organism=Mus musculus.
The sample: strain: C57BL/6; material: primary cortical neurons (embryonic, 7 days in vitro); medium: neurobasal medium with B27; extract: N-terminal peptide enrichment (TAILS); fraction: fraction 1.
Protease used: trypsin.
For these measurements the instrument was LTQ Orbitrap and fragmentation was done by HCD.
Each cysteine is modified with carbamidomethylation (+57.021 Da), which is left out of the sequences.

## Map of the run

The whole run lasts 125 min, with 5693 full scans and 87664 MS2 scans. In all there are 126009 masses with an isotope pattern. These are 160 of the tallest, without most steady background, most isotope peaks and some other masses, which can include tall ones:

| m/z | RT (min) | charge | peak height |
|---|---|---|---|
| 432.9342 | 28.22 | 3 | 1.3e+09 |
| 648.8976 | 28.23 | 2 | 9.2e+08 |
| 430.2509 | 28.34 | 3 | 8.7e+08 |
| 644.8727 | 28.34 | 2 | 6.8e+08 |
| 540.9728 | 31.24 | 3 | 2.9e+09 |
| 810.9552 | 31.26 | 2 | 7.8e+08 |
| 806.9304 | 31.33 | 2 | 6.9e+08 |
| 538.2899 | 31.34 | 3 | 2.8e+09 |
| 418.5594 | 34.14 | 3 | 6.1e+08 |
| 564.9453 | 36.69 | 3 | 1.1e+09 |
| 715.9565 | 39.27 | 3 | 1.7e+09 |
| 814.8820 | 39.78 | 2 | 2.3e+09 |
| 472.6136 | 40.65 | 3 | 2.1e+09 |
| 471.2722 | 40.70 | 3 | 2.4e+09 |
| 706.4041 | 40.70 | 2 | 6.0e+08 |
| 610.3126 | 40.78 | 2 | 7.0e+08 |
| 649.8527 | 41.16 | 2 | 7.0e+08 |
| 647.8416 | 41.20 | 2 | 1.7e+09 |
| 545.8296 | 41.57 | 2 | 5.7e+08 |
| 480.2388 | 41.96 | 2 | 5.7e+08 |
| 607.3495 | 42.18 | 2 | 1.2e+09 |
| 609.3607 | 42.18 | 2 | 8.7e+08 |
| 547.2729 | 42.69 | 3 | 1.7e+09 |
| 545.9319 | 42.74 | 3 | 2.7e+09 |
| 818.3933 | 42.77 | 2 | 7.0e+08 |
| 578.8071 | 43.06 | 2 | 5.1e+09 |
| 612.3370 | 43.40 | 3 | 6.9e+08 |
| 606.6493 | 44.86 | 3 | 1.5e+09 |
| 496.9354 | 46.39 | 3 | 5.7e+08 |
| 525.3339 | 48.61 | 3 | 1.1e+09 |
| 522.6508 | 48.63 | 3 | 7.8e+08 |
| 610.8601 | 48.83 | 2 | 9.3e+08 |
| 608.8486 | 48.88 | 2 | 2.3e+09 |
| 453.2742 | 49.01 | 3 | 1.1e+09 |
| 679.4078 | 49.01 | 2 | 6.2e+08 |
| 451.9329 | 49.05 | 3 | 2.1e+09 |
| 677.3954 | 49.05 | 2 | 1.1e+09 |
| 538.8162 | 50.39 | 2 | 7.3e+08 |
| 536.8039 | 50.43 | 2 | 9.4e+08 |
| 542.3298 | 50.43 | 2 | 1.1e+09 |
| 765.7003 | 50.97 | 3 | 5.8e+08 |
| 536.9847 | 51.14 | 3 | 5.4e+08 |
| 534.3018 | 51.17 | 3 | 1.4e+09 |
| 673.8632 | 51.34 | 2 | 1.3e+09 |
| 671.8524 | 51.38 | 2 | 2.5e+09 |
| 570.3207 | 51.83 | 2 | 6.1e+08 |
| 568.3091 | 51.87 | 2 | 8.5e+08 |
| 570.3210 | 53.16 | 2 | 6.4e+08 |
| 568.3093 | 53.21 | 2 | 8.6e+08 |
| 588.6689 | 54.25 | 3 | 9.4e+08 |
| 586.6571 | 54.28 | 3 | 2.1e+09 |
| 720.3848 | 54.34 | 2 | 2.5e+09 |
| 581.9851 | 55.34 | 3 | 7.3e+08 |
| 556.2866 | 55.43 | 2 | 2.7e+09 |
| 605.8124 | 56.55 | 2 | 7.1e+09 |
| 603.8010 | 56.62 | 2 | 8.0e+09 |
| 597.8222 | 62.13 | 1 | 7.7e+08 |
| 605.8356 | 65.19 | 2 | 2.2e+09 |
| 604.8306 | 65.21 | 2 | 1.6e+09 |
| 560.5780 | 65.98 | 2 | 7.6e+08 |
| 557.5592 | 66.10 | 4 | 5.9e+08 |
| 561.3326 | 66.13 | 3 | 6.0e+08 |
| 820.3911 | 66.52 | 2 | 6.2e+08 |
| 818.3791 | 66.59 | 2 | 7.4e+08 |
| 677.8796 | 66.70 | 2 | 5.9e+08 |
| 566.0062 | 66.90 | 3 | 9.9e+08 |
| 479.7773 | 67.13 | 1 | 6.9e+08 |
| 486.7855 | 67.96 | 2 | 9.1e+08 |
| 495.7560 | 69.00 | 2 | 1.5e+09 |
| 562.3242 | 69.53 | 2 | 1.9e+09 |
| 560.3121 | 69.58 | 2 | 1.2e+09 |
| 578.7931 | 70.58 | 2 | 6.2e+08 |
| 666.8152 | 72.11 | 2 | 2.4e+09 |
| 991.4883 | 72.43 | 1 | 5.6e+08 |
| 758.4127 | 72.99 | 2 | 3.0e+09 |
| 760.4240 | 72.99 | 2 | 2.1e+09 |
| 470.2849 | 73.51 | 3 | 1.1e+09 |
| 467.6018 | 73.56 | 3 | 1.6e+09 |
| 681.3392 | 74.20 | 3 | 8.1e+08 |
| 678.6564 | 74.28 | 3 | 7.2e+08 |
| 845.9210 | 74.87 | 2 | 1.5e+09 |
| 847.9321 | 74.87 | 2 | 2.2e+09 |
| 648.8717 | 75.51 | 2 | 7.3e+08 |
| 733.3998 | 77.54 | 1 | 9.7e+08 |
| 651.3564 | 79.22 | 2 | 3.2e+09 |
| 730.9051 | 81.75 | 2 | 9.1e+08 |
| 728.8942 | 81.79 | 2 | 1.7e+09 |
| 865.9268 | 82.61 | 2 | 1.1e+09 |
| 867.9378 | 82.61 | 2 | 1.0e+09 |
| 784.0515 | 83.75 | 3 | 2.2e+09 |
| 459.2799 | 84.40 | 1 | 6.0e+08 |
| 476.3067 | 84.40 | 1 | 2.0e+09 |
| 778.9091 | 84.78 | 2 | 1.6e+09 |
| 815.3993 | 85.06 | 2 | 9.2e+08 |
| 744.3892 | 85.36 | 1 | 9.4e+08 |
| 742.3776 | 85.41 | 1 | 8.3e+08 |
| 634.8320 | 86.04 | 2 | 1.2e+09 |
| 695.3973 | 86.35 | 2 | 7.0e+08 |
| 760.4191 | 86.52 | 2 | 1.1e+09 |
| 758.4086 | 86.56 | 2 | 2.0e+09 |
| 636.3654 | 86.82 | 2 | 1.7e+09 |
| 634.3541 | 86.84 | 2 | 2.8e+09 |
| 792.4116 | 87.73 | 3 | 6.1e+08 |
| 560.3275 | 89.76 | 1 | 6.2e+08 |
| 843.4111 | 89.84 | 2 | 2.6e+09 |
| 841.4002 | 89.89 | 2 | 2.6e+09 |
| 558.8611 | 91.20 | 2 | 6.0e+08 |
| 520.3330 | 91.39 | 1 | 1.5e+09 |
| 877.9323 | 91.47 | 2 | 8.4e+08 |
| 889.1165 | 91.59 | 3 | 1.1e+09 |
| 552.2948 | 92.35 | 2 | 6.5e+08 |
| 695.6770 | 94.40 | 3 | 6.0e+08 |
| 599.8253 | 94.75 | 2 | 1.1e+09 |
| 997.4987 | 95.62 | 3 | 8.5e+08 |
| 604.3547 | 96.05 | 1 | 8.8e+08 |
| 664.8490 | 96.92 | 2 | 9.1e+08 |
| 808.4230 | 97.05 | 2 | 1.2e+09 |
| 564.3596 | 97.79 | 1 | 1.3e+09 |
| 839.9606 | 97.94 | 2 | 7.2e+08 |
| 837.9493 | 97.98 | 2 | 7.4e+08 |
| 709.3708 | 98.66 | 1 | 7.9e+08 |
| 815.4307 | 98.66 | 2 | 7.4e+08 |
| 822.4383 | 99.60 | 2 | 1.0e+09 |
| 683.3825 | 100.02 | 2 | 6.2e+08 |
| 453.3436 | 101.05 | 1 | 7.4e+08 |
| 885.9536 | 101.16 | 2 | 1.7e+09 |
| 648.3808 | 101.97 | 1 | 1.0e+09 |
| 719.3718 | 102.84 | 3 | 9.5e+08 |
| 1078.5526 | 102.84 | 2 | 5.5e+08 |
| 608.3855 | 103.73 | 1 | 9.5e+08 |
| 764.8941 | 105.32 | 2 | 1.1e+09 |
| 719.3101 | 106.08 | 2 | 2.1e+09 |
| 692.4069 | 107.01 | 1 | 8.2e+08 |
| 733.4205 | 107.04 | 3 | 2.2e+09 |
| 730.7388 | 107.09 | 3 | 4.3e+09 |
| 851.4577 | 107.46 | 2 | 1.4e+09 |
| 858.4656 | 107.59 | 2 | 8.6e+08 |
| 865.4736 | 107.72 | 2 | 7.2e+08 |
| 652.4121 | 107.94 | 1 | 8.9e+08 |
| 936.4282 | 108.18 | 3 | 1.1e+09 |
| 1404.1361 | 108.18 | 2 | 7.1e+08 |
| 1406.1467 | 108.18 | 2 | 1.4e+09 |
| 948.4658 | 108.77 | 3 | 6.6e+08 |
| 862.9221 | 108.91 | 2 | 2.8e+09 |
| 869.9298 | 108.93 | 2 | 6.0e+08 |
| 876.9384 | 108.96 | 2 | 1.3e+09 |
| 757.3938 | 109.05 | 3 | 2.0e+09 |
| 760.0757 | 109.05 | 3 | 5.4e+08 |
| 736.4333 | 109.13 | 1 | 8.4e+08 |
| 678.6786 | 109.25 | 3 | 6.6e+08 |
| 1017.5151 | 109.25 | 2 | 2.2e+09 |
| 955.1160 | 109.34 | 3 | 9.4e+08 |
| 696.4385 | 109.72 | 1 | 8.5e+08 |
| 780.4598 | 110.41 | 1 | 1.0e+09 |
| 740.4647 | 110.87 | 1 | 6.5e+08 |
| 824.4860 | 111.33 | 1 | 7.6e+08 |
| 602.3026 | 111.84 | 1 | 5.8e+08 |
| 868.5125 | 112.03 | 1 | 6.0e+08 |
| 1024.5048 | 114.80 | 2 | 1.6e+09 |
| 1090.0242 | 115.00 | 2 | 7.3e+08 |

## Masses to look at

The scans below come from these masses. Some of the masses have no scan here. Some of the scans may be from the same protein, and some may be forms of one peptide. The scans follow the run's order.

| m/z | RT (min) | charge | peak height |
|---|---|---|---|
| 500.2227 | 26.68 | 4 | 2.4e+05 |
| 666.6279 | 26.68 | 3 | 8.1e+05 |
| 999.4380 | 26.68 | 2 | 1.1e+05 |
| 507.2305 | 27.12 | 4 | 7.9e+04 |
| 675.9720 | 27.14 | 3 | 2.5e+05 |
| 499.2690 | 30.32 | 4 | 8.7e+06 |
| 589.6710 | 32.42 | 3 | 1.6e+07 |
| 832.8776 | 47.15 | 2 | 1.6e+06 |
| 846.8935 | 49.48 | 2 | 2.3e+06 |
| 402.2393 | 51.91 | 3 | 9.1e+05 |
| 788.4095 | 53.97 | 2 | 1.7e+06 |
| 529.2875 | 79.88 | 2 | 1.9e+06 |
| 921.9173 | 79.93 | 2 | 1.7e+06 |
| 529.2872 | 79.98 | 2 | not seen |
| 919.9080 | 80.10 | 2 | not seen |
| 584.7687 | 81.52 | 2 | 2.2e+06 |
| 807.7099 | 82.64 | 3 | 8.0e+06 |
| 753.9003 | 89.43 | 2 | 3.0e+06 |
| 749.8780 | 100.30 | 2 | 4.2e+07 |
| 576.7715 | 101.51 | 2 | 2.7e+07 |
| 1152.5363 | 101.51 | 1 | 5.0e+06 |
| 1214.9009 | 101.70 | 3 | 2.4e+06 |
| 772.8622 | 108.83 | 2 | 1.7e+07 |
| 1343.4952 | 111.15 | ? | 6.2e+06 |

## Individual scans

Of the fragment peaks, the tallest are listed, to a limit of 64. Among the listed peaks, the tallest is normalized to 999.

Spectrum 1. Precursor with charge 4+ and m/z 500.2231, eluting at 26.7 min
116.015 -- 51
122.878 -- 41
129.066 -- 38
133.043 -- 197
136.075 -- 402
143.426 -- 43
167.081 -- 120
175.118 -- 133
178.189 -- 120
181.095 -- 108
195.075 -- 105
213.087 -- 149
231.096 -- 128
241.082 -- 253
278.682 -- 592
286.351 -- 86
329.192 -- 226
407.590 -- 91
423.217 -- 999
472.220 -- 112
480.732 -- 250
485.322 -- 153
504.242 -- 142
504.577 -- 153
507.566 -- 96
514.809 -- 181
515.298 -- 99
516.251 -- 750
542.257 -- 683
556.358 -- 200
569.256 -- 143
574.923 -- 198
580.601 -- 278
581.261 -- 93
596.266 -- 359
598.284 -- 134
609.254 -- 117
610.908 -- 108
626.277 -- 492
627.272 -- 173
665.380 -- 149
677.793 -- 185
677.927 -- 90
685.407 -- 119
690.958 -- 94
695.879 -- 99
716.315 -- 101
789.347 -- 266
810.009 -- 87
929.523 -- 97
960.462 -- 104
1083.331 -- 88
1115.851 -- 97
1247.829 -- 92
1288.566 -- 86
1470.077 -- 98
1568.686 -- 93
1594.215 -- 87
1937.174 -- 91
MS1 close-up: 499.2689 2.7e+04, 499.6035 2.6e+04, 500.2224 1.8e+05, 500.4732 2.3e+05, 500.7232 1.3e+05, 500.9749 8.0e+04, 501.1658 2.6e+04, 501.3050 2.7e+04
Candidate: EEDNK(me2)YCADCEAK(me2)GPR [strong, 85%]
Peak labels: 133.043: imm(C(cam)) | 136.075: imm(Y) | 175.118: y1 | 231.096: a2 | 241.082: b2-H2O | 278.682: y5 2+ | 329.192: y3 | 423.217: y7 2+ | 472.220: y8-NH3 2+ | 480.732: y8 2+ | 485.322: y4 | 504.242: y12 3+ | 504.577: y12 3+ iso1 | 516.251: y9 2+ | 542.257: y13 3+ | 556.358: y5 | 580.601: y14 3+ | 596.266: y10 2+ | 626.277: b5-H2O | 627.272: b5-NH3 | 677.793: y11 2+ | 685.407: y6 | 789.347: b6-H2O | 960.462: y8

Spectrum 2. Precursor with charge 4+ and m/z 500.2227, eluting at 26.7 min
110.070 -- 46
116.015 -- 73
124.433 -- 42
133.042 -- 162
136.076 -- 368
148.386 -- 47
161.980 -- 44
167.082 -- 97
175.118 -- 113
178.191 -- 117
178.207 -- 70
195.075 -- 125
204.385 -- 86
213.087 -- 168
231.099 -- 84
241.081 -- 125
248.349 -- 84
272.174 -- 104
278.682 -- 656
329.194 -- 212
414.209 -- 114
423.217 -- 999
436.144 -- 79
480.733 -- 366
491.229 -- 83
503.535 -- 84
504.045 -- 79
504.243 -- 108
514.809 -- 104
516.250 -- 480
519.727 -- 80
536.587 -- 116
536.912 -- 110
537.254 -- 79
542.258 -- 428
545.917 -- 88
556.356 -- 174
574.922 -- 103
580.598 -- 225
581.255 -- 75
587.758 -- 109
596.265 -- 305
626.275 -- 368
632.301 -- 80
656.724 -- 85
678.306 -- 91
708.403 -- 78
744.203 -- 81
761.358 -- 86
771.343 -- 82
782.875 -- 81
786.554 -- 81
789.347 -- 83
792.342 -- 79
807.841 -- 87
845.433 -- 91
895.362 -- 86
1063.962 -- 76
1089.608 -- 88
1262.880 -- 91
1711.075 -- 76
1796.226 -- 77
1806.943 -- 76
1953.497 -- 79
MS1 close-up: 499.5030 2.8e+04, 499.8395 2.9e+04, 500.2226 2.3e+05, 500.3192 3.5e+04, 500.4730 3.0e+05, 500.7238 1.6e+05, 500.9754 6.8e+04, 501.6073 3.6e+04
The same precursor as scan 1 and at about the same time. Shared peaks include that scan's y5 2+, y7 2+, y8 2+, y9 2+, y10 2+, y12 3+, y13 3+ and y14 3+.
Candidate: EEDNK(me2)YCADCEAK(me2)GPR [strong, 85%]
Peak labels: 133.042: imm(C(cam)) | 136.076: imm(Y) | 175.118: y1 | 231.099: a2 | 241.081: b2-H2O | 272.174: y2 | 278.682: y5 2+ | 329.194: y3 | 414.209: y7-H2O 2+ | 423.217: y7 2+ | 480.733: y8 2+ | 504.243: y12 3+ | 516.250: y9 2+ | 542.258: y13 3+ | 556.356: y5 | 580.598: y14 3+ | 587.758: y10-NH3 2+ | 596.265: y10 2+ | 626.275: b5-H2O | 789.347: b6-H2O | 845.433: y7

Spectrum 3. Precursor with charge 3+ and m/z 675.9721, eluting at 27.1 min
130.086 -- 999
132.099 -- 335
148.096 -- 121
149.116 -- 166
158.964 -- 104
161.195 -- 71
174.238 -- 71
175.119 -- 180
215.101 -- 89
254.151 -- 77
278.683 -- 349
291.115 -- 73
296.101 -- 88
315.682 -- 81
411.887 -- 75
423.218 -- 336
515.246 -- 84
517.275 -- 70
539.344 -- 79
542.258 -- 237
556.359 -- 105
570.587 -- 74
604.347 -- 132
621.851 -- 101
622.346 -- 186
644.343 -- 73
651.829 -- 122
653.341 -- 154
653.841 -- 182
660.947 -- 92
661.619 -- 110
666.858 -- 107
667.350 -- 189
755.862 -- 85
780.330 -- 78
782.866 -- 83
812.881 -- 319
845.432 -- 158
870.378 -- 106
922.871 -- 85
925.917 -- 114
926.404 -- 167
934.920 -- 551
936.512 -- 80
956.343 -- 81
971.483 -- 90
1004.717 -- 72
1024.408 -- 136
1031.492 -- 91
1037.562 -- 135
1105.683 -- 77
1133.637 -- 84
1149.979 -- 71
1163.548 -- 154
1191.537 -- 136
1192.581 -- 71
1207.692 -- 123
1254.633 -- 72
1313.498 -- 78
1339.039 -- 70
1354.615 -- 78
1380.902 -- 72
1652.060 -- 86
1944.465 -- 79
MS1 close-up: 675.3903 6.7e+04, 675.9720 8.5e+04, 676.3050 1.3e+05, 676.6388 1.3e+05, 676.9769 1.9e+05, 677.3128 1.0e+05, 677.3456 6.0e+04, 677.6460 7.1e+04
Against scan 1, the neutral mass is about 28.03 Da heavier. The peaks in common include that scan's y1, y5, y5 2+, y7 2+ and y13 3+.
Candidate: (me2)-EEDNK(me2)YCADCEAK(me2)GPR [strong, 90%]
Peak labels: 130.086: a1 | 175.119: y1 | 278.683: y5 2+ | 423.218: y7 2+ | 515.246: int(EDNK(me2)) | 542.258: y13 3+ | 556.359: y5 | 755.862: y12 2+ | 812.881: y13 2+ | 845.432: y7 | 870.378: y14 2+ | 925.917: y15-H2O 2+ | 926.404: b15 2+ | 934.920: y15 2+ | 1031.492: y9 | 1191.537: y10 | 1354.615: y11

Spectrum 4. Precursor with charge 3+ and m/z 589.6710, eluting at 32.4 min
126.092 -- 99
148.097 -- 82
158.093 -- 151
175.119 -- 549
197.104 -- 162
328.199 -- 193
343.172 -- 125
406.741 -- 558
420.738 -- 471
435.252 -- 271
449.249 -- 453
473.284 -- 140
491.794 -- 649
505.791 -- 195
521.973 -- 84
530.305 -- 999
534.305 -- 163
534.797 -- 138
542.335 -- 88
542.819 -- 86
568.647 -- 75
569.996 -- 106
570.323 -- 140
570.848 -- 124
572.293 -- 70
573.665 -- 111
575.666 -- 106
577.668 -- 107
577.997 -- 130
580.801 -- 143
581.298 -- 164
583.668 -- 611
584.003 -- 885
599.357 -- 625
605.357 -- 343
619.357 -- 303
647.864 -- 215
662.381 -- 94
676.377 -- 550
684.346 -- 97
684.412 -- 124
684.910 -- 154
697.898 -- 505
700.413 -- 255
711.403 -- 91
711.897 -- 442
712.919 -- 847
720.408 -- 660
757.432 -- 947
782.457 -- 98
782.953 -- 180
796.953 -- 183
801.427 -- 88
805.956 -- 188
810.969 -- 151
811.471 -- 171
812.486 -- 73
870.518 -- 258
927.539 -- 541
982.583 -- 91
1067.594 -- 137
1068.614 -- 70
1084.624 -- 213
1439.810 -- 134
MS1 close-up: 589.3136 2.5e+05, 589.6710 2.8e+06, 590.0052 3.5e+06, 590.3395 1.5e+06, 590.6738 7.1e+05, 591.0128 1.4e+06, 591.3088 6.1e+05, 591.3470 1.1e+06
Candidate: no confident match

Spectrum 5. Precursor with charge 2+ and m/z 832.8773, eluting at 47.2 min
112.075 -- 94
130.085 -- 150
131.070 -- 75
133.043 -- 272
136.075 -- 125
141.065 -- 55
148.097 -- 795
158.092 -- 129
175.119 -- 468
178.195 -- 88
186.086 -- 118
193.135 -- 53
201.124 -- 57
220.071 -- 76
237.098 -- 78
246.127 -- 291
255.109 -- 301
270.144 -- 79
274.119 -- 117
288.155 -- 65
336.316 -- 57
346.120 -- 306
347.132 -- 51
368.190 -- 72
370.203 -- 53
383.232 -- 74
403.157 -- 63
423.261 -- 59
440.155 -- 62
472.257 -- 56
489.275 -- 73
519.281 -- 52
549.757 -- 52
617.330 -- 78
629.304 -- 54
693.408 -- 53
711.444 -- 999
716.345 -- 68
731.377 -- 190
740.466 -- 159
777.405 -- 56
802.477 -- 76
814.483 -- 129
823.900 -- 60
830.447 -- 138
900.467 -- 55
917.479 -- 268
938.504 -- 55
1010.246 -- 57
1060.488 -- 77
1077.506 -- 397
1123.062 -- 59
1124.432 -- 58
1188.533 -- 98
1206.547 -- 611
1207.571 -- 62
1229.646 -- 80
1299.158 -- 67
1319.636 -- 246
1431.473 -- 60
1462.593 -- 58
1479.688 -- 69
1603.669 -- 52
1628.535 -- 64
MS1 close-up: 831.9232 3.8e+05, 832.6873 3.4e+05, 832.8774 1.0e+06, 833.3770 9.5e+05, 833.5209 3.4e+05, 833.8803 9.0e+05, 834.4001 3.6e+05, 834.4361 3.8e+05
Candidate: NACIECSVNQNSIR [very strong, 99%]
Peak labels: 133.043: imm(C(cam)) | 158.092: a2 | 175.119: y1 | 186.086: b2 | 346.120: b3 | 472.257: y4-NH3 | 489.275: y4 | 617.330: y5 | 731.377: y6 | 830.447: y7 | 900.467: y8-NH3 | 917.479: y8 | 1060.488: y9-NH3 | 1077.506: y9 | 1188.533: y10-H2O | 1206.547: y10 | 1319.636: y11 | 1479.688: y12

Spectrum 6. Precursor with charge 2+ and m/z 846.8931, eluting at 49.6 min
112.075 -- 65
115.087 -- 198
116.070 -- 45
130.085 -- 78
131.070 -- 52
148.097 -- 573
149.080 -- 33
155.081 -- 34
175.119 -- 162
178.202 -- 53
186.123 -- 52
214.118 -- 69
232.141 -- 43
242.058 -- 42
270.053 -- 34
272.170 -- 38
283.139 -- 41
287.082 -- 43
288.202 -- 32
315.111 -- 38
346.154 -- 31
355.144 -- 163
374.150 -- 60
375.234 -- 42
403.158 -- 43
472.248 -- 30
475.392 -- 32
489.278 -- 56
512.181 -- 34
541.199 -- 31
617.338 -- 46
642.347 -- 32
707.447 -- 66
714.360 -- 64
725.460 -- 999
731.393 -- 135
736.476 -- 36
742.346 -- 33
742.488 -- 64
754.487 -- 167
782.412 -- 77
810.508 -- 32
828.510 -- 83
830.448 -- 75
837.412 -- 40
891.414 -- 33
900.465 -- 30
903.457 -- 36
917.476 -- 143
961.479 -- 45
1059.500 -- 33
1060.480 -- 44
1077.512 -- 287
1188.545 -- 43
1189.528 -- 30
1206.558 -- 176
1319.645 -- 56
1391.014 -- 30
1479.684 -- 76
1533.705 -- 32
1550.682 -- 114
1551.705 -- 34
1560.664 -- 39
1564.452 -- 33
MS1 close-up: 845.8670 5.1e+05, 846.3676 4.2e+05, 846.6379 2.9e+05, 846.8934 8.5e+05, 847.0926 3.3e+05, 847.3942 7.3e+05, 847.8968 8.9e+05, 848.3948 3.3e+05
Against scan 5, the neutral mass is about 28.03 Da heavier. Recurring here: scan 5's y5, y6, y7, y8, y9, y10, y11 and y12. Shifted by that mass: scan 5's b2 to 214.118, b3 to 374.150.
Candidate: (me2)-NACIECSVNQNSIR [strong, 90%]
Peak labels: 115.087: a1 | 175.119: y1 | 186.123: a2 | 214.118: b2 | 288.202: y2 | 346.154: a3 | 374.150: b3 | 375.234: y3 | 472.248: y4-NH3 | 489.278: y4 | 617.338: y5 | 714.360: y6-NH3 | 731.393: y6 | 830.448: y7 | 900.465: y8-NH3 | 917.476: y8 | 1059.500: y9-H2O | 1060.480: y9-NH3 | 1077.512: y9 | 1188.545: y10-H2O | 1189.528: y10-NH3 | 1206.558: y10 | 1319.645: y11 | 1479.684: y12 | 1533.705: y13-NH3 | 1550.682: y13

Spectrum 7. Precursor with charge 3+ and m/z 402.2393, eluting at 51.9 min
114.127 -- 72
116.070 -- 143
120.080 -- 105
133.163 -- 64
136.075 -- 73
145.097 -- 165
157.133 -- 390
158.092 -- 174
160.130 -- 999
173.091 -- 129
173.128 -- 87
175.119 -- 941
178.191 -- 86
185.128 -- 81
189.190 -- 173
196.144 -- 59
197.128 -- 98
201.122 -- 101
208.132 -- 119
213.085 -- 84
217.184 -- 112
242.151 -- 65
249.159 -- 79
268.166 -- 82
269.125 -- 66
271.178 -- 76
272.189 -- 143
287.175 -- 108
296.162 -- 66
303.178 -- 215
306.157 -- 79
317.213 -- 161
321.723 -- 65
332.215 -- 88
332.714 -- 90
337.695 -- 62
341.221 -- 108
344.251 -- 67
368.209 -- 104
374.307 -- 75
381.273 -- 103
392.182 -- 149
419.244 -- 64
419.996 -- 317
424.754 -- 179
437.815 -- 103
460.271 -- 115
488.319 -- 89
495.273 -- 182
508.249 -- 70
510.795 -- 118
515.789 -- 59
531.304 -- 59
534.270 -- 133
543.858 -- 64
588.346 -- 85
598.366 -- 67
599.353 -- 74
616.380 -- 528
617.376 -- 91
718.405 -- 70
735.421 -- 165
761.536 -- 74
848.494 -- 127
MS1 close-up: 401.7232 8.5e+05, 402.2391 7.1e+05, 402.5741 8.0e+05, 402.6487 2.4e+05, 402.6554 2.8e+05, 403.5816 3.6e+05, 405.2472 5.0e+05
Candidate: ALTALFK(me2)EQR [strong, 90%]
Peak labels: 120.080: imm(F) | 157.133: a2 | 158.092: y1-NH3 | 175.119: y1 | 185.128: b2 | 268.166: b3-H2O | 303.178: y2 | 368.209: y5 2+ | 424.754: y6 2+ | 460.271: y7 2+ | 488.319: int(ALFK(me2)) | 510.795: y8 2+ | 588.346: y4 | 599.353: b6-H2O | 617.376: b6 | 735.421: y5 | 848.494: y6

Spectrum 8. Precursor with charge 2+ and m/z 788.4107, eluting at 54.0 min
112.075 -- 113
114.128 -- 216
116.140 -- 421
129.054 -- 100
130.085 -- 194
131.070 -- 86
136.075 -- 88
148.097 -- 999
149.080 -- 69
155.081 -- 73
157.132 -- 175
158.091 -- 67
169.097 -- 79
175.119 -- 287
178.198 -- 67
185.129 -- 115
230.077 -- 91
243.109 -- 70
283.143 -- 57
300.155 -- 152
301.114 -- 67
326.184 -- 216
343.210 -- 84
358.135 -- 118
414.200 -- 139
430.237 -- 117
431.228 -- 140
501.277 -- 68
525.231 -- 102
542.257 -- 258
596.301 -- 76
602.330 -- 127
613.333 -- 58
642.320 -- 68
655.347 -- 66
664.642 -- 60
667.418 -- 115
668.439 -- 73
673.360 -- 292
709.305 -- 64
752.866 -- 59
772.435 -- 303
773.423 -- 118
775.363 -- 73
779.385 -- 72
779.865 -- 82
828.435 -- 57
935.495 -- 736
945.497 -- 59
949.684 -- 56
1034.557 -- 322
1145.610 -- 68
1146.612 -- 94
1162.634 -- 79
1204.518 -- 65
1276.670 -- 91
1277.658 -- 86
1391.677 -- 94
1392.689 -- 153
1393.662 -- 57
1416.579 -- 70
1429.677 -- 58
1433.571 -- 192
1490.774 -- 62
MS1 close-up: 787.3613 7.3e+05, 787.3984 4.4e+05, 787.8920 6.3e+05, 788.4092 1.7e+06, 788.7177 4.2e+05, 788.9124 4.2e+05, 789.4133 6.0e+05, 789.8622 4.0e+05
Candidate: no peptide assigned

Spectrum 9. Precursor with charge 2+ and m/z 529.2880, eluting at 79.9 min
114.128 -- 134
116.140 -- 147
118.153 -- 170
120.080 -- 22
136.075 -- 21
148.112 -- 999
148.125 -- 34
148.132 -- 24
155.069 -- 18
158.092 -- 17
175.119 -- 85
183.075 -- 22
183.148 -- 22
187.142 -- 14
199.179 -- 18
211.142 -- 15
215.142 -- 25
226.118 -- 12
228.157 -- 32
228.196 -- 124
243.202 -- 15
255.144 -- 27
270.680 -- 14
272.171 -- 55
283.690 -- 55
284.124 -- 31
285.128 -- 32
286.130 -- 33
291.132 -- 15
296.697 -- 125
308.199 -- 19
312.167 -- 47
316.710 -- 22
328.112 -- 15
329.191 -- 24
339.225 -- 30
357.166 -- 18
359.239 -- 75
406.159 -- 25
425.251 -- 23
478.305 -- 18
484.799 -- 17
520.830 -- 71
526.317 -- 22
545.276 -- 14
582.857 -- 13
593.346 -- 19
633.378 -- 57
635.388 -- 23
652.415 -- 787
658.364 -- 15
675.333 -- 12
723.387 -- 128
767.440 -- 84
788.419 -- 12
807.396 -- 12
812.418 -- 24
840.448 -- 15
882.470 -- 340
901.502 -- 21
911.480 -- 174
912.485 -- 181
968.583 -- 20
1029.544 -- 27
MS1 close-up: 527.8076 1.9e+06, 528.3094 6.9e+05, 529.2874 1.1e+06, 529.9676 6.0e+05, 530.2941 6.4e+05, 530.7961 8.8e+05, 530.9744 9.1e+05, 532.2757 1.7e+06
Candidate: (me2)-FDDPLLGPR [strong, 90%]
Peak labels: 120.080: imm(F) | 148.112: a1 | 158.092: y1-NH3 | 175.119: y1 | 183.148: int(PL-CO) | 211.142: int(PL) | 255.144: y2-NH3 | 272.171: y2 | 291.132: b2 | 312.167: y3-NH3 | 328.112: int(DDP) | 329.191: y3 | 406.159: b3 | 425.251: y4-NH3 | 478.305: int(PLLGP) | 635.388: y6-NH3 | 652.415: y6 | 767.440: y7 | 882.470: y8

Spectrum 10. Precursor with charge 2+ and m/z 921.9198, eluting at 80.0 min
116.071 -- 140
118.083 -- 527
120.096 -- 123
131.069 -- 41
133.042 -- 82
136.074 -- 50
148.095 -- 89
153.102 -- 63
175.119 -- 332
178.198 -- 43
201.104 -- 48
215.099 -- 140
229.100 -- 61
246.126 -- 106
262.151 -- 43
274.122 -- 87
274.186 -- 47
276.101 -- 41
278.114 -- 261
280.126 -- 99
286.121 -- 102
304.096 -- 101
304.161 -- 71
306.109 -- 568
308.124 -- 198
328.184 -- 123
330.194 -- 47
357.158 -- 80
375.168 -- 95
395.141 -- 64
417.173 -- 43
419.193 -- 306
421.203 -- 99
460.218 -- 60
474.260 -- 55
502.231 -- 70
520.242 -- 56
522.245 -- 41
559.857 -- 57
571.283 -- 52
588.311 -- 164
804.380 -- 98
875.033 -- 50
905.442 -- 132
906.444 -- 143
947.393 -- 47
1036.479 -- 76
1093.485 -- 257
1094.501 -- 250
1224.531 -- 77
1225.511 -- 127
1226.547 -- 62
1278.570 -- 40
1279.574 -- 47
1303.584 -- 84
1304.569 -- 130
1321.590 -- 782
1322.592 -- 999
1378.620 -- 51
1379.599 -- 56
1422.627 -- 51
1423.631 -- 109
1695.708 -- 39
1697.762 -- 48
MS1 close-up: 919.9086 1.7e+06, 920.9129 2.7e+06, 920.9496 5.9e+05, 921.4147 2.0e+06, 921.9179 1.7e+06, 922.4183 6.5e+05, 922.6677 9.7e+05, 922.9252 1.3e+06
Candidate: (me2+4)-DCLTPMGMTSENVAER [strong, 90%]
Peak labels: 120.096: a1 | 133.042: imm(C(cam)) | 175.119: y1 | 280.126: a2 | 286.121: int(PMG) | 304.161: y2 | 308.124: b2 | 357.158: int(CLT-H2O) | 375.168: int(CLT) | 421.203: b3 | 474.260: y4 | 522.245: b4 | 571.283: y5-NH3 | 588.311: y5 | 804.380: y7 | 905.442: y8 | 906.444: y8 iso1 | 1036.479: y9 | 1093.485: y10 | 1224.531: y11 | 1303.584: y12-H2O | 1304.569: y12-NH3 | 1321.590: y12 | 1322.592: y12 iso1 | 1422.627: y13

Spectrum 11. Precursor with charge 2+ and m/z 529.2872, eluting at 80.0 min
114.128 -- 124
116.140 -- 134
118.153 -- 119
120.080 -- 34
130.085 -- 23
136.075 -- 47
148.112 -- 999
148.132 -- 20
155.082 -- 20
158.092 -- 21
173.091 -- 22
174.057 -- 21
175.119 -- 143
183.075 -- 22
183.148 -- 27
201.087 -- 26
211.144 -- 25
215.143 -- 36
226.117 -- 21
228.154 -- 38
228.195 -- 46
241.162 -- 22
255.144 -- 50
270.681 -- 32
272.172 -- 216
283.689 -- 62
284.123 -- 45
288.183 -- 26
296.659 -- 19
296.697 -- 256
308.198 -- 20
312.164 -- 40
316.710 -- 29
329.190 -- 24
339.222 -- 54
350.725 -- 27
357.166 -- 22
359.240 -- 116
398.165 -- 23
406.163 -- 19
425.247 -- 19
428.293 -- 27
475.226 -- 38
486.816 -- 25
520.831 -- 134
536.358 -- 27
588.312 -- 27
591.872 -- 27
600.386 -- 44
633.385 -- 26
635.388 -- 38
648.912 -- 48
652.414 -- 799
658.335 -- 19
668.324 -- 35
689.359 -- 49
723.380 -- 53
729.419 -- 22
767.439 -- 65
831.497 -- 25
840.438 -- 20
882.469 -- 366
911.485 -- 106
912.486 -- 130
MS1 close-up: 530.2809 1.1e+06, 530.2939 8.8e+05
Same precursor as scan 9 and at about the same time. Recurring here: scan 9's b3, y1, y2, y3, y6, y7 and y8.
Candidate: (me2)-FDDPLLGPR [strong, 90%]
Peak labels: 120.080: imm(F) | 148.112: a1 | 155.082: int(GP) | 158.092: y1-NH3 | 175.119: y1 | 183.148: int(PL-CO) | 211.144: int(PL) | 255.144: y2-NH3 | 272.172: y2 | 312.164: y3-NH3 | 329.190: y3 | 406.163: b3 | 425.247: y4-NH3 | 635.388: y6-NH3 | 652.414: y6 | 767.439: y7 | 882.469: y8

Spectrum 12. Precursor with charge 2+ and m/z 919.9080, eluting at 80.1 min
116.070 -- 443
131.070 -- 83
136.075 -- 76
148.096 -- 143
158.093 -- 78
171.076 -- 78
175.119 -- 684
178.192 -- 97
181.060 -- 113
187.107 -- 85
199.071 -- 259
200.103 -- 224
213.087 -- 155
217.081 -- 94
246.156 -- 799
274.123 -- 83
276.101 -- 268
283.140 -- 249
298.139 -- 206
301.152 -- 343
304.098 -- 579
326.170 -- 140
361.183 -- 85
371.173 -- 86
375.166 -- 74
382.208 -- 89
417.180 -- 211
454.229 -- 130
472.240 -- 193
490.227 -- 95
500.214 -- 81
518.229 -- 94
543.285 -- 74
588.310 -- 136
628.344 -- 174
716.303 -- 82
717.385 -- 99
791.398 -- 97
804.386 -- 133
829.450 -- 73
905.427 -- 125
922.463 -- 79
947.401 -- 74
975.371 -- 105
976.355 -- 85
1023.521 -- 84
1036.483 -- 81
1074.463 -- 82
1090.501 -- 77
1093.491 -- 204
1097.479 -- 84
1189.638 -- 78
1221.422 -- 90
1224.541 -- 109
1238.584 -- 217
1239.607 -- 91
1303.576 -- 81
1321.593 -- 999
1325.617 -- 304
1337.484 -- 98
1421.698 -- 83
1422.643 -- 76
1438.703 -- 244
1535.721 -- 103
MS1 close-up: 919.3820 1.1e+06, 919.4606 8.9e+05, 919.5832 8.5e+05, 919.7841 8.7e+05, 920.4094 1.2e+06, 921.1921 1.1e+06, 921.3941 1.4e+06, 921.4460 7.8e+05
Compared with scan 10, the neutral mass is about 4.02 Da lighter. Recurring here: that scan's y5, y7, y8, y9, y10, y11, y12 and y13. Shifted by that mass: that scan's b2 to 304.098, b3 to 417.180, b4 to 518.229.
Candidate: (me2)-DCLTPMGMTSENVAER [strong, 90%]
Peak labels: 116.070: a1 | 158.093: y1-NH3 | 175.119: y1 | 199.071: int(SE-H2O) | 217.081: int(SE) | 274.123: int(CL) | 276.101: a2 | 304.098: b2 | 417.180: b3 | 500.214: b4-H2O | 518.229: b4 | 588.310: y5 | 804.386: y7 | 905.427: y8 | 1036.483: y9 | 1093.491: y10 | 1224.541: y11 | 1303.576: y12-H2O | 1321.593: y12 | 1422.643: y13 | 1535.721: y14

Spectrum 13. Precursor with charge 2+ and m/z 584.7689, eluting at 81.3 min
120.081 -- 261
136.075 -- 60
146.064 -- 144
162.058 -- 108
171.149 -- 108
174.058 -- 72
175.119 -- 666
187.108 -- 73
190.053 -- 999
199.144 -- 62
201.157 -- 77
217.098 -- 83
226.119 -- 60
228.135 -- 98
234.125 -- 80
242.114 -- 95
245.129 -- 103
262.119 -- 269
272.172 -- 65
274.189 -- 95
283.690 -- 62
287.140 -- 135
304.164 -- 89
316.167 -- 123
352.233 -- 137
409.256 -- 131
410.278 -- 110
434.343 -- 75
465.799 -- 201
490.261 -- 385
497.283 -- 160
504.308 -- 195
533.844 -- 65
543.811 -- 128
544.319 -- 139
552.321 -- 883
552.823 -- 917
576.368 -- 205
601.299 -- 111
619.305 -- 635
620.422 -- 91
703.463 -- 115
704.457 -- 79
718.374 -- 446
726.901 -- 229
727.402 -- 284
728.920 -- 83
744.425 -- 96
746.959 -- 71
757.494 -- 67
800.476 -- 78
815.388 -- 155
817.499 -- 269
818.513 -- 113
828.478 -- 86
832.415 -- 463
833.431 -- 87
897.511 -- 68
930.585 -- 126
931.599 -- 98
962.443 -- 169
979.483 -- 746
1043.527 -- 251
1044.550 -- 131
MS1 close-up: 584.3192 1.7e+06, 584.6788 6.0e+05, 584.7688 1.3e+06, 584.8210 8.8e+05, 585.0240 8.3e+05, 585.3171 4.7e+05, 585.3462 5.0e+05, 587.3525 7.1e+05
Candidate: (ac)-M(ox)FNVESVER [very strong, 99%]
Peak labels: 120.081: imm(F) | 162.058: a1 | 175.119: y1 | 187.108: int(SV) | 190.053: b1 | 234.125: int(FN-CO) | 262.119: int(FN) | 304.164: y2 | 490.261: y4 | 601.299: y5-H2O | 619.305: y5 | 718.374: y6 | 815.388: y7-NH3 | 832.415: y7 | 979.483: y8

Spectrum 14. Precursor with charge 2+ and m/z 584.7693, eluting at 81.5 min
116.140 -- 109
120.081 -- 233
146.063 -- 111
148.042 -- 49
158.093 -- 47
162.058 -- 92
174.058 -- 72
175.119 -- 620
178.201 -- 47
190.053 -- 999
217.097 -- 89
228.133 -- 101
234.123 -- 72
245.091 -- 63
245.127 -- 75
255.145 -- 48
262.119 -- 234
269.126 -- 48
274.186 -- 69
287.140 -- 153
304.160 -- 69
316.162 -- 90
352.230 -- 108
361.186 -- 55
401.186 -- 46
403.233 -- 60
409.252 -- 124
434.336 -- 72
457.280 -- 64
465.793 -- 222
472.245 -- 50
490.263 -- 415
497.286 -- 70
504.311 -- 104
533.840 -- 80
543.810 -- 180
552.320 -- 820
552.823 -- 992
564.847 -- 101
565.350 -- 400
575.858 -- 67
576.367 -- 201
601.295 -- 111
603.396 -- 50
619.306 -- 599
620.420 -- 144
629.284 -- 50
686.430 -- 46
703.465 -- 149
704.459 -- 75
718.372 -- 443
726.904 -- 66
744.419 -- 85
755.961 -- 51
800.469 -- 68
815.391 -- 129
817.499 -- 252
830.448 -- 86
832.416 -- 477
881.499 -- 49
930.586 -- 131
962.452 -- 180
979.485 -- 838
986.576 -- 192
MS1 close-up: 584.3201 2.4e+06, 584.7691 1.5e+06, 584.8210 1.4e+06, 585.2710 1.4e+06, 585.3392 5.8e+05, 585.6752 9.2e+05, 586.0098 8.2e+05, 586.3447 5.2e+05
The same precursor as scan 13 and at about the same time. The peaks in common include that scan's b1, y1, y2, y4, y5, y6, y7 and y8.
Candidate: (ac)-M(ox)FNVESVER [very strong, 99%]
Peak labels: 120.081: imm(F) | 158.093: y1-NH3 | 162.058: a1 | 175.119: y1 | 190.053: b1 | 234.123: int(FN-CO) | 262.119: int(FN) | 304.160: y2 | 361.186: int(FNV) | 403.233: y3 | 490.263: y4 | 601.295: y5-H2O | 619.306: y5 | 718.372: y6 | 815.391: y7-NH3 | 832.416: y7 | 962.452: y8-NH3 | 979.485: y8

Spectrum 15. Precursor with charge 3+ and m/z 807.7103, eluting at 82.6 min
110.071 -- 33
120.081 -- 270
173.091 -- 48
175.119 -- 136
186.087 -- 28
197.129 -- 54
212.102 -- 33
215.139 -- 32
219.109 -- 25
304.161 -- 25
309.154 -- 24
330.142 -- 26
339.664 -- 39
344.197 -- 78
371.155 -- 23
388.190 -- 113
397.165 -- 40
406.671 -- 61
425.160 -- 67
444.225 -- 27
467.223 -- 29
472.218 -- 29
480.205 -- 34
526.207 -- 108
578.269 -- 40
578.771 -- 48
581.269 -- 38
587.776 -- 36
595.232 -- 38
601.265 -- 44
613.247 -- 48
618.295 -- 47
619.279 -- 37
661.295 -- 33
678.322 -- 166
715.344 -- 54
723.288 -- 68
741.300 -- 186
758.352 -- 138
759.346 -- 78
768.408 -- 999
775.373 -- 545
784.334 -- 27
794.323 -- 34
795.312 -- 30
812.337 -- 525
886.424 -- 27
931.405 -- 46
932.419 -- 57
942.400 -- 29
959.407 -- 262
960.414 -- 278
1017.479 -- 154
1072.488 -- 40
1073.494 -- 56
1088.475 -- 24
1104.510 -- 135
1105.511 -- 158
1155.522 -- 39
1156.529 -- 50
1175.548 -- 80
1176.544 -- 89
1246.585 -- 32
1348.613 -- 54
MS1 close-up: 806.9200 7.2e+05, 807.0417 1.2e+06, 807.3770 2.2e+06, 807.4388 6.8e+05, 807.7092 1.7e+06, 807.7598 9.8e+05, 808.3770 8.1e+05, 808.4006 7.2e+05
Candidate: (me2)-M(ox)NHTSQAFITAASGGQPPNYER [weak, 40%]
Peak labels: 110.071: imm(H) | 120.081: imm(F) | 175.119: y1 | 304.161: y2 | 309.154: int(PPN) | 330.142: int(SGGQ) | 339.664: y5 2+ | 388.190: y6 2+ | 467.223: y3 | 472.218: y8-NH3 2+ | 581.269: y4 | 601.265: int(PPNYE) | 661.295: y5-NH3 | 678.322: y5 | 758.352: y6-NH3 | 775.373: y6 | 1017.479: y9 | 1104.510: y10 | 1105.511: y10 iso1 | 1175.548: b10 | 1176.544: b10 iso1 | 1246.585: b11

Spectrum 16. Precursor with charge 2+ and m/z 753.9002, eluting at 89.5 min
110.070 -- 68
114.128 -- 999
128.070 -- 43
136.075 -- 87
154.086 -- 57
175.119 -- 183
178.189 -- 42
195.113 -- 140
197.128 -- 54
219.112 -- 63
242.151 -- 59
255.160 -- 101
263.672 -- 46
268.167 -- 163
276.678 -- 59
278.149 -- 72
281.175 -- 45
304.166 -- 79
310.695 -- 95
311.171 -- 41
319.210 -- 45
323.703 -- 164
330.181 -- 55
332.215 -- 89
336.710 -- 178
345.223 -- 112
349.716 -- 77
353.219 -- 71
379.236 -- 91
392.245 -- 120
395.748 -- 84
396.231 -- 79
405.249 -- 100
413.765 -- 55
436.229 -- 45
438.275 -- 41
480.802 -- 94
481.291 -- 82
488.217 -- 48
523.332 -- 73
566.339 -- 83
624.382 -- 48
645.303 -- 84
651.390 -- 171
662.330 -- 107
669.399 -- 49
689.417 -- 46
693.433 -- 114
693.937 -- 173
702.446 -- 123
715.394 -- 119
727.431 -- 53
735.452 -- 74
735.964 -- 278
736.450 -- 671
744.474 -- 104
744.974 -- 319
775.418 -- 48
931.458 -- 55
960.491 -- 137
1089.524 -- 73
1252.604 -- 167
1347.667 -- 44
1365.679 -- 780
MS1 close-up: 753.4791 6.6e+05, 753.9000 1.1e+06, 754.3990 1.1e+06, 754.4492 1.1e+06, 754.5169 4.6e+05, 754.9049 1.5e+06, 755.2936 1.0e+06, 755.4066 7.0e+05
Candidate: (me2)-LLYEANLPENFR [strong, 90%]
Peak labels: 114.128: a1 | 136.075: imm(Y) | 175.119: y1 | 436.229: y3 | 488.217: int(PENF) | 645.303: y5-NH3 | 662.330: y5 | 775.418: y6 | 960.491: y8 | 1089.524: y9 | 1252.604: y10 | 1347.667: y11-H2O | 1365.679: y11

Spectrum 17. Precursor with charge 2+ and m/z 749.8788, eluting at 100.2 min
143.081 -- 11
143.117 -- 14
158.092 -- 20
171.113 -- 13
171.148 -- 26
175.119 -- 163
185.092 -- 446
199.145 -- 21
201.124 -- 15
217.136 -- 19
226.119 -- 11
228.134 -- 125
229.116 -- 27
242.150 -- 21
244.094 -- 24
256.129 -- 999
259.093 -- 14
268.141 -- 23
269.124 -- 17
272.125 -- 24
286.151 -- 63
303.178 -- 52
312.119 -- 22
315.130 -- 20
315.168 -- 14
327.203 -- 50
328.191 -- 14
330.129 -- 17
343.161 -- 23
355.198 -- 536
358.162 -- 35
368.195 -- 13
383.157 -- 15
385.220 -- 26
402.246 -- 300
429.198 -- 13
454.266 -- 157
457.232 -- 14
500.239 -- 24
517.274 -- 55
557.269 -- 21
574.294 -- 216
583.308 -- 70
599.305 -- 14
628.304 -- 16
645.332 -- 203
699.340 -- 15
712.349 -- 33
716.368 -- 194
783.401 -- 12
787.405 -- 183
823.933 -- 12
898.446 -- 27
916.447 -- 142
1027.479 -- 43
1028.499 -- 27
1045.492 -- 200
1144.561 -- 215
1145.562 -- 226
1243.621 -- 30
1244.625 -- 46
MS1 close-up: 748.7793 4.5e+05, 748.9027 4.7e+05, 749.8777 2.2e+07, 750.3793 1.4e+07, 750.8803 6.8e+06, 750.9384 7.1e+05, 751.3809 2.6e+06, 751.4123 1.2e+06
Candidate: (ac)-AAAVVEEAAAGDVQR [very strong, 99%]
Peak labels: 143.081: int(AA) | 143.117: int(AV-CO) | 158.092: y1-NH3 | 171.113: int(AV) | 171.148: int(VV-CO) | 175.119: y1 | 185.092: b2 | 199.145: int(VV) | 201.124: int(VE-CO) | 228.134: a3 | 229.116: int(VE) | 242.150: int(AAV) | 244.094: int(AGD) | 256.129: b3 | 259.093: int(EE) | 272.125: int(EAA) | 286.151: y2-NH3 | 303.178: y2 | 312.119: int(EEA-H2O) | 315.130: int(AAGD) | 327.203: a4 | 330.129: int(EEA) | 343.161: int(DVQ) | 355.198: b4 | 358.162: int(VEE) | 385.220: y3-NH3 | 402.246: y3 | 429.198: int(VEEA) | 454.266: b5 | 457.232: int(VVEE) | 517.274: y4 | 557.269: y5-NH3 | 574.294: y5 | 583.308: b6 | 628.304: y6-NH3 | 645.332: y6 | 699.340: y7-NH3 | 712.349: b7 | 716.368: y7 | 787.405: y8 | 898.446: y9-H2O | 916.447: y9 | 1027.479: y10-H2O | 1045.492: y10 | 1144.561: y11 | 1145.562: y11 iso1 | 1243.621: y12

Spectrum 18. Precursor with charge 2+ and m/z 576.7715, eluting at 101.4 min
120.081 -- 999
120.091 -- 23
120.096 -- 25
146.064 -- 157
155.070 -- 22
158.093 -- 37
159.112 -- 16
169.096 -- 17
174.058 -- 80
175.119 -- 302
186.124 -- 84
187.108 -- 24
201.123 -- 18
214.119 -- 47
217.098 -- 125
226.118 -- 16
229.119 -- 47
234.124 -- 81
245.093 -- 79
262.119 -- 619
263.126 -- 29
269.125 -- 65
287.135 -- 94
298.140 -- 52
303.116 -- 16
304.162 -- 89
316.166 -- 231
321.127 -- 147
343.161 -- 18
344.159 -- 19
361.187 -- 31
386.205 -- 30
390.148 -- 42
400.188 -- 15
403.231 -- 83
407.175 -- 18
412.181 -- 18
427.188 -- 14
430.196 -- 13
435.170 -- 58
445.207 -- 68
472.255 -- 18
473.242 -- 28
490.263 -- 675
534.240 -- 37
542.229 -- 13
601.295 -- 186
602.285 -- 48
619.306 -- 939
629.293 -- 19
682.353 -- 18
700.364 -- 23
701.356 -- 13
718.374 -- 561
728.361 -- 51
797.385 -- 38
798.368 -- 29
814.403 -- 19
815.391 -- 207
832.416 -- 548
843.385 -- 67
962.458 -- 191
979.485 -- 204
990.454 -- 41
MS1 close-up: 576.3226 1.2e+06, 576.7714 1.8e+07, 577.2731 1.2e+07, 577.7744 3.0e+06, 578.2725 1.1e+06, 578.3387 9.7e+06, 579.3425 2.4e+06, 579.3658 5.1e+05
Against scan 13, this peptide measures about 15.99 Da lighter. Recurring here: that scan's y1, y2, y4, y5, y6, y7 and y8. Moved by the same mass: scan 13's b1 to 174.058.
Candidate: (ac)-MFNVESVER [very strong, 99%]
Peak labels: 120.081: imm(F) | 146.064: a1 | 158.093: y1-NH3 | 159.112: int(SV-CO) | 169.096: int(SV-H2O) | 174.058: b1 | 175.119: y1 | 186.124: int(NV-CO) | 187.108: int(SV) | 201.123: int(VE-CO) | 214.119: int(NV) | 229.119: int(VE) | 234.124: int(FN-CO) | 262.119: int(FN) | 287.135: y2-NH3 | 303.116: b2-H2O | 304.162: y2 | 321.127: b2 | 343.161: int(NVE) | 361.187: int(FNV) | 386.205: y3-NH3 | 403.231: y3 | 407.175: a3 | 430.196: int(NVES) | 435.170: b3 | 472.255: y4-H2O | 490.263: y4 | 534.240: b4 | 601.295: y5-H2O | 619.306: y5 | 700.364: y6-H2O | 718.374: y6 | 814.403: y7-H2O | 815.391: y7-NH3 | 832.416: y7 | 962.458: y8-NH3 | 979.485: y8

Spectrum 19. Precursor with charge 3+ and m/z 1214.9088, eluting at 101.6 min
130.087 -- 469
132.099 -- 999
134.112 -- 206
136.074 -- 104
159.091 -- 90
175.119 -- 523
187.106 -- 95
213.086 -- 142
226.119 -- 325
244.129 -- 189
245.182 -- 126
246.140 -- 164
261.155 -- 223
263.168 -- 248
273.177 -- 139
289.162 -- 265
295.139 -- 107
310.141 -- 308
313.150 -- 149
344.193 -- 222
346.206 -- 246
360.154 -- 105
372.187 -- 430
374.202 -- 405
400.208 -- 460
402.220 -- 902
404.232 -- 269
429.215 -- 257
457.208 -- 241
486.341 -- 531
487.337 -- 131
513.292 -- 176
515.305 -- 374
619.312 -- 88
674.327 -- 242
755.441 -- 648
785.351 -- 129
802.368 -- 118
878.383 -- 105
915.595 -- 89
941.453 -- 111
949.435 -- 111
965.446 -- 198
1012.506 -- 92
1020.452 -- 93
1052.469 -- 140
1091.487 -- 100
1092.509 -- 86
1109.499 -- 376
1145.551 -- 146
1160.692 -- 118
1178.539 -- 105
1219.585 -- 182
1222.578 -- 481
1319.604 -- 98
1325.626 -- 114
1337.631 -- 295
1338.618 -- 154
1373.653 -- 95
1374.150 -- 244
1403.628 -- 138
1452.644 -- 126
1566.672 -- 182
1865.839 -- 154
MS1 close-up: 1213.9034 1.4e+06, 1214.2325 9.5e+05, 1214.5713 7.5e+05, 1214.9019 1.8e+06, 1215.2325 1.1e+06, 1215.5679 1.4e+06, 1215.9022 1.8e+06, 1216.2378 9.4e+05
Candidate: (me2+4)-EIELYGCPPDFPEEEEEEEESSAK(me2+4)PGDIVVR [weak, 40%]
Peak labels: 134.112: a1 | 136.074: imm(Y) | 175.119: y1 | 404.232: b3 | 486.341: y4 | 755.441: y7 | 915.595: y8 | 1145.551: y20 2+ | 1160.692: y11 | 1373.653: y24 2+ | 1374.150: y24 2+ iso1

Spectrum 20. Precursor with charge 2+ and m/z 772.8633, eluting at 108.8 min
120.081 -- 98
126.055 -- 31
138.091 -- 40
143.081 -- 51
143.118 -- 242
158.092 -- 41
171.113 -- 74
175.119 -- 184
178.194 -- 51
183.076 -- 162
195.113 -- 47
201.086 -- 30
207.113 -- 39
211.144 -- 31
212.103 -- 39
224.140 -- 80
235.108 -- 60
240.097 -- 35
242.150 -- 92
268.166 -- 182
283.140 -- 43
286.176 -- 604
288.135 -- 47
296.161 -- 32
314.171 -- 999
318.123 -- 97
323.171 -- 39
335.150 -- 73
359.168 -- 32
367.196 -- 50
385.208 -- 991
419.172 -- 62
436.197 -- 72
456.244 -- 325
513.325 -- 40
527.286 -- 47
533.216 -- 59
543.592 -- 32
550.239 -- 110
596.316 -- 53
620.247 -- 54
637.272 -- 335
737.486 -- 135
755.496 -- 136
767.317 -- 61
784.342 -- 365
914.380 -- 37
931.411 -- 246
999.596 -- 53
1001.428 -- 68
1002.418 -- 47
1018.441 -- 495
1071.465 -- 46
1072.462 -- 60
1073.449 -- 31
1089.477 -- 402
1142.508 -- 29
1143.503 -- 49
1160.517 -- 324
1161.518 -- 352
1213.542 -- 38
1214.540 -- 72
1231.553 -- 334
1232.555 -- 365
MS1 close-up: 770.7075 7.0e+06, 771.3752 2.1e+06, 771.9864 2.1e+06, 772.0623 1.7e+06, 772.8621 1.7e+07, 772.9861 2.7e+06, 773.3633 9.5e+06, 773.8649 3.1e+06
Candidate: (ac)-TGIAAASFFSNTCR [very strong, 99%]
Peak labels: 120.081: imm(F) | 143.081: int(AA) | 143.118: int(GI-CO) | 158.092: y1-NH3 | 171.113: int(GI) | 175.119: y1 | 183.076: b2-H2O | 201.086: b2 | 207.113: int(SF-CO) | 235.108: int(SF) | 242.150: int(GIA) | 286.176: a3 | 296.161: b3-H2O | 314.171: b3 | 318.123: y2-NH3 | 335.150: y2 | 367.196: b4-H2O | 385.208: b4 | 419.172: y3-NH3 | 436.197: y3 | 456.244: b5 | 527.286: b6 | 533.216: y4-NH3 | 550.239: y4 | 620.247: y5-NH3 | 637.272: y5 | 767.317: y6-NH3 | 784.342: y6 | 914.380: y7-NH3 | 931.411: y7 | 1018.441: y8 | 1071.465: y9-H2O | 1072.462: y9-H2O iso1 | 1089.477: y9 | 1142.508: y10-H2O | 1160.517: y10 | 1161.518: y10 iso1 | 1213.542: y11-H2O | 1231.553: y11 | 1232.555: y11 iso1

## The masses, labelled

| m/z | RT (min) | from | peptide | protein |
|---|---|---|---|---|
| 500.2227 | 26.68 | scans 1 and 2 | EEDNK(me2)YCADCEAK(me2)GPR | Smap1 |
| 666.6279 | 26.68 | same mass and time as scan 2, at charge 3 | EEDNK(me2)YCADCEAK(me2)GPR | Smap1 |
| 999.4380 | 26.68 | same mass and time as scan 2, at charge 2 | EEDNK(me2)YCADCEAK(me2)GPR | Smap1 |
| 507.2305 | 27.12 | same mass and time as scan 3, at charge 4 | (me2)-EEDNK(me2)YCADCEAK(me2)GPR | Smap1 |
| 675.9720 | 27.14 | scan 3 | (me2)-EEDNK(me2)YCADCEAK(me2)GPR | Smap1 |
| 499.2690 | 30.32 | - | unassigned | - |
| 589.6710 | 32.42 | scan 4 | unassigned | - |
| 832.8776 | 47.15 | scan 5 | NACIECSVNQNSIR | Atxn10 |
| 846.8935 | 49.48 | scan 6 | (me2)-NACIECSVNQNSIR | Atxn10 |
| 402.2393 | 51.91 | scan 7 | ALTALFK(me2)EQR | Atxn10 |
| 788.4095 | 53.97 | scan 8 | unassigned | - |
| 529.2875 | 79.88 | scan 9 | (me2)-FDDPLLGPR | Lars1 |
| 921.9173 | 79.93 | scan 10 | (me2+4)-DCLTPMGMTSENVAER | Acaa1a |
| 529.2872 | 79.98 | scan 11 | (me2)-FDDPLLGPR | Lars1 |
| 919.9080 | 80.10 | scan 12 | (me2)-DCLTPMGMTSENVAER | Acaa1a |
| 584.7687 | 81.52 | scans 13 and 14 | (ac)-M(ox)FNVESVER | Hook3 |
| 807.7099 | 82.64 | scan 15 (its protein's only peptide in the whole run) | (me2)-M(ox)NHTSQAFITAASGGQPPNYER (only a guess) | Ifitm3, if the peptide is right (rests on one peptide) |
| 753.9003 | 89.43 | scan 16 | (me2)-LLYEANLPENFR | Smap1 |
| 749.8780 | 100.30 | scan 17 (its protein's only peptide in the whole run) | (ac)-AAAVVEEAAAGDVQR | Nle1 (rests on one peptide) |
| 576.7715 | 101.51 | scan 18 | (ac)-MFNVESVER | Hook3 |
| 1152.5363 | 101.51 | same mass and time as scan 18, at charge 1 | (ac)-MFNVESVER | Hook3 |
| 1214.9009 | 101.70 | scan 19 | (me2+4)-EIELYGCPPDFPEEEEEEEESSAK(me2+4)PGDIVVR (only a guess) | Lars1, if the peptide is right |
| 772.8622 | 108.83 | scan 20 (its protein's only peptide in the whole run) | (ac)-TGIAAASFFSNTCR | Jazf1 (rests on one peptide) |
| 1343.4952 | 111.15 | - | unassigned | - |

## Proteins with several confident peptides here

- Scans 1, 2, 3 and 16: 2 peptides of Stromal membrane-associated protein 1 (Smap1, Q91VZ6). These scans cover residues 27-42 and 96-107 of its 440 residues.
- Scans 5, 6 and 7: 2 peptides of Ataxin-10 (Atxn10, P28658). These scans cover residues 28-37 and 90-103 of its 475 residues.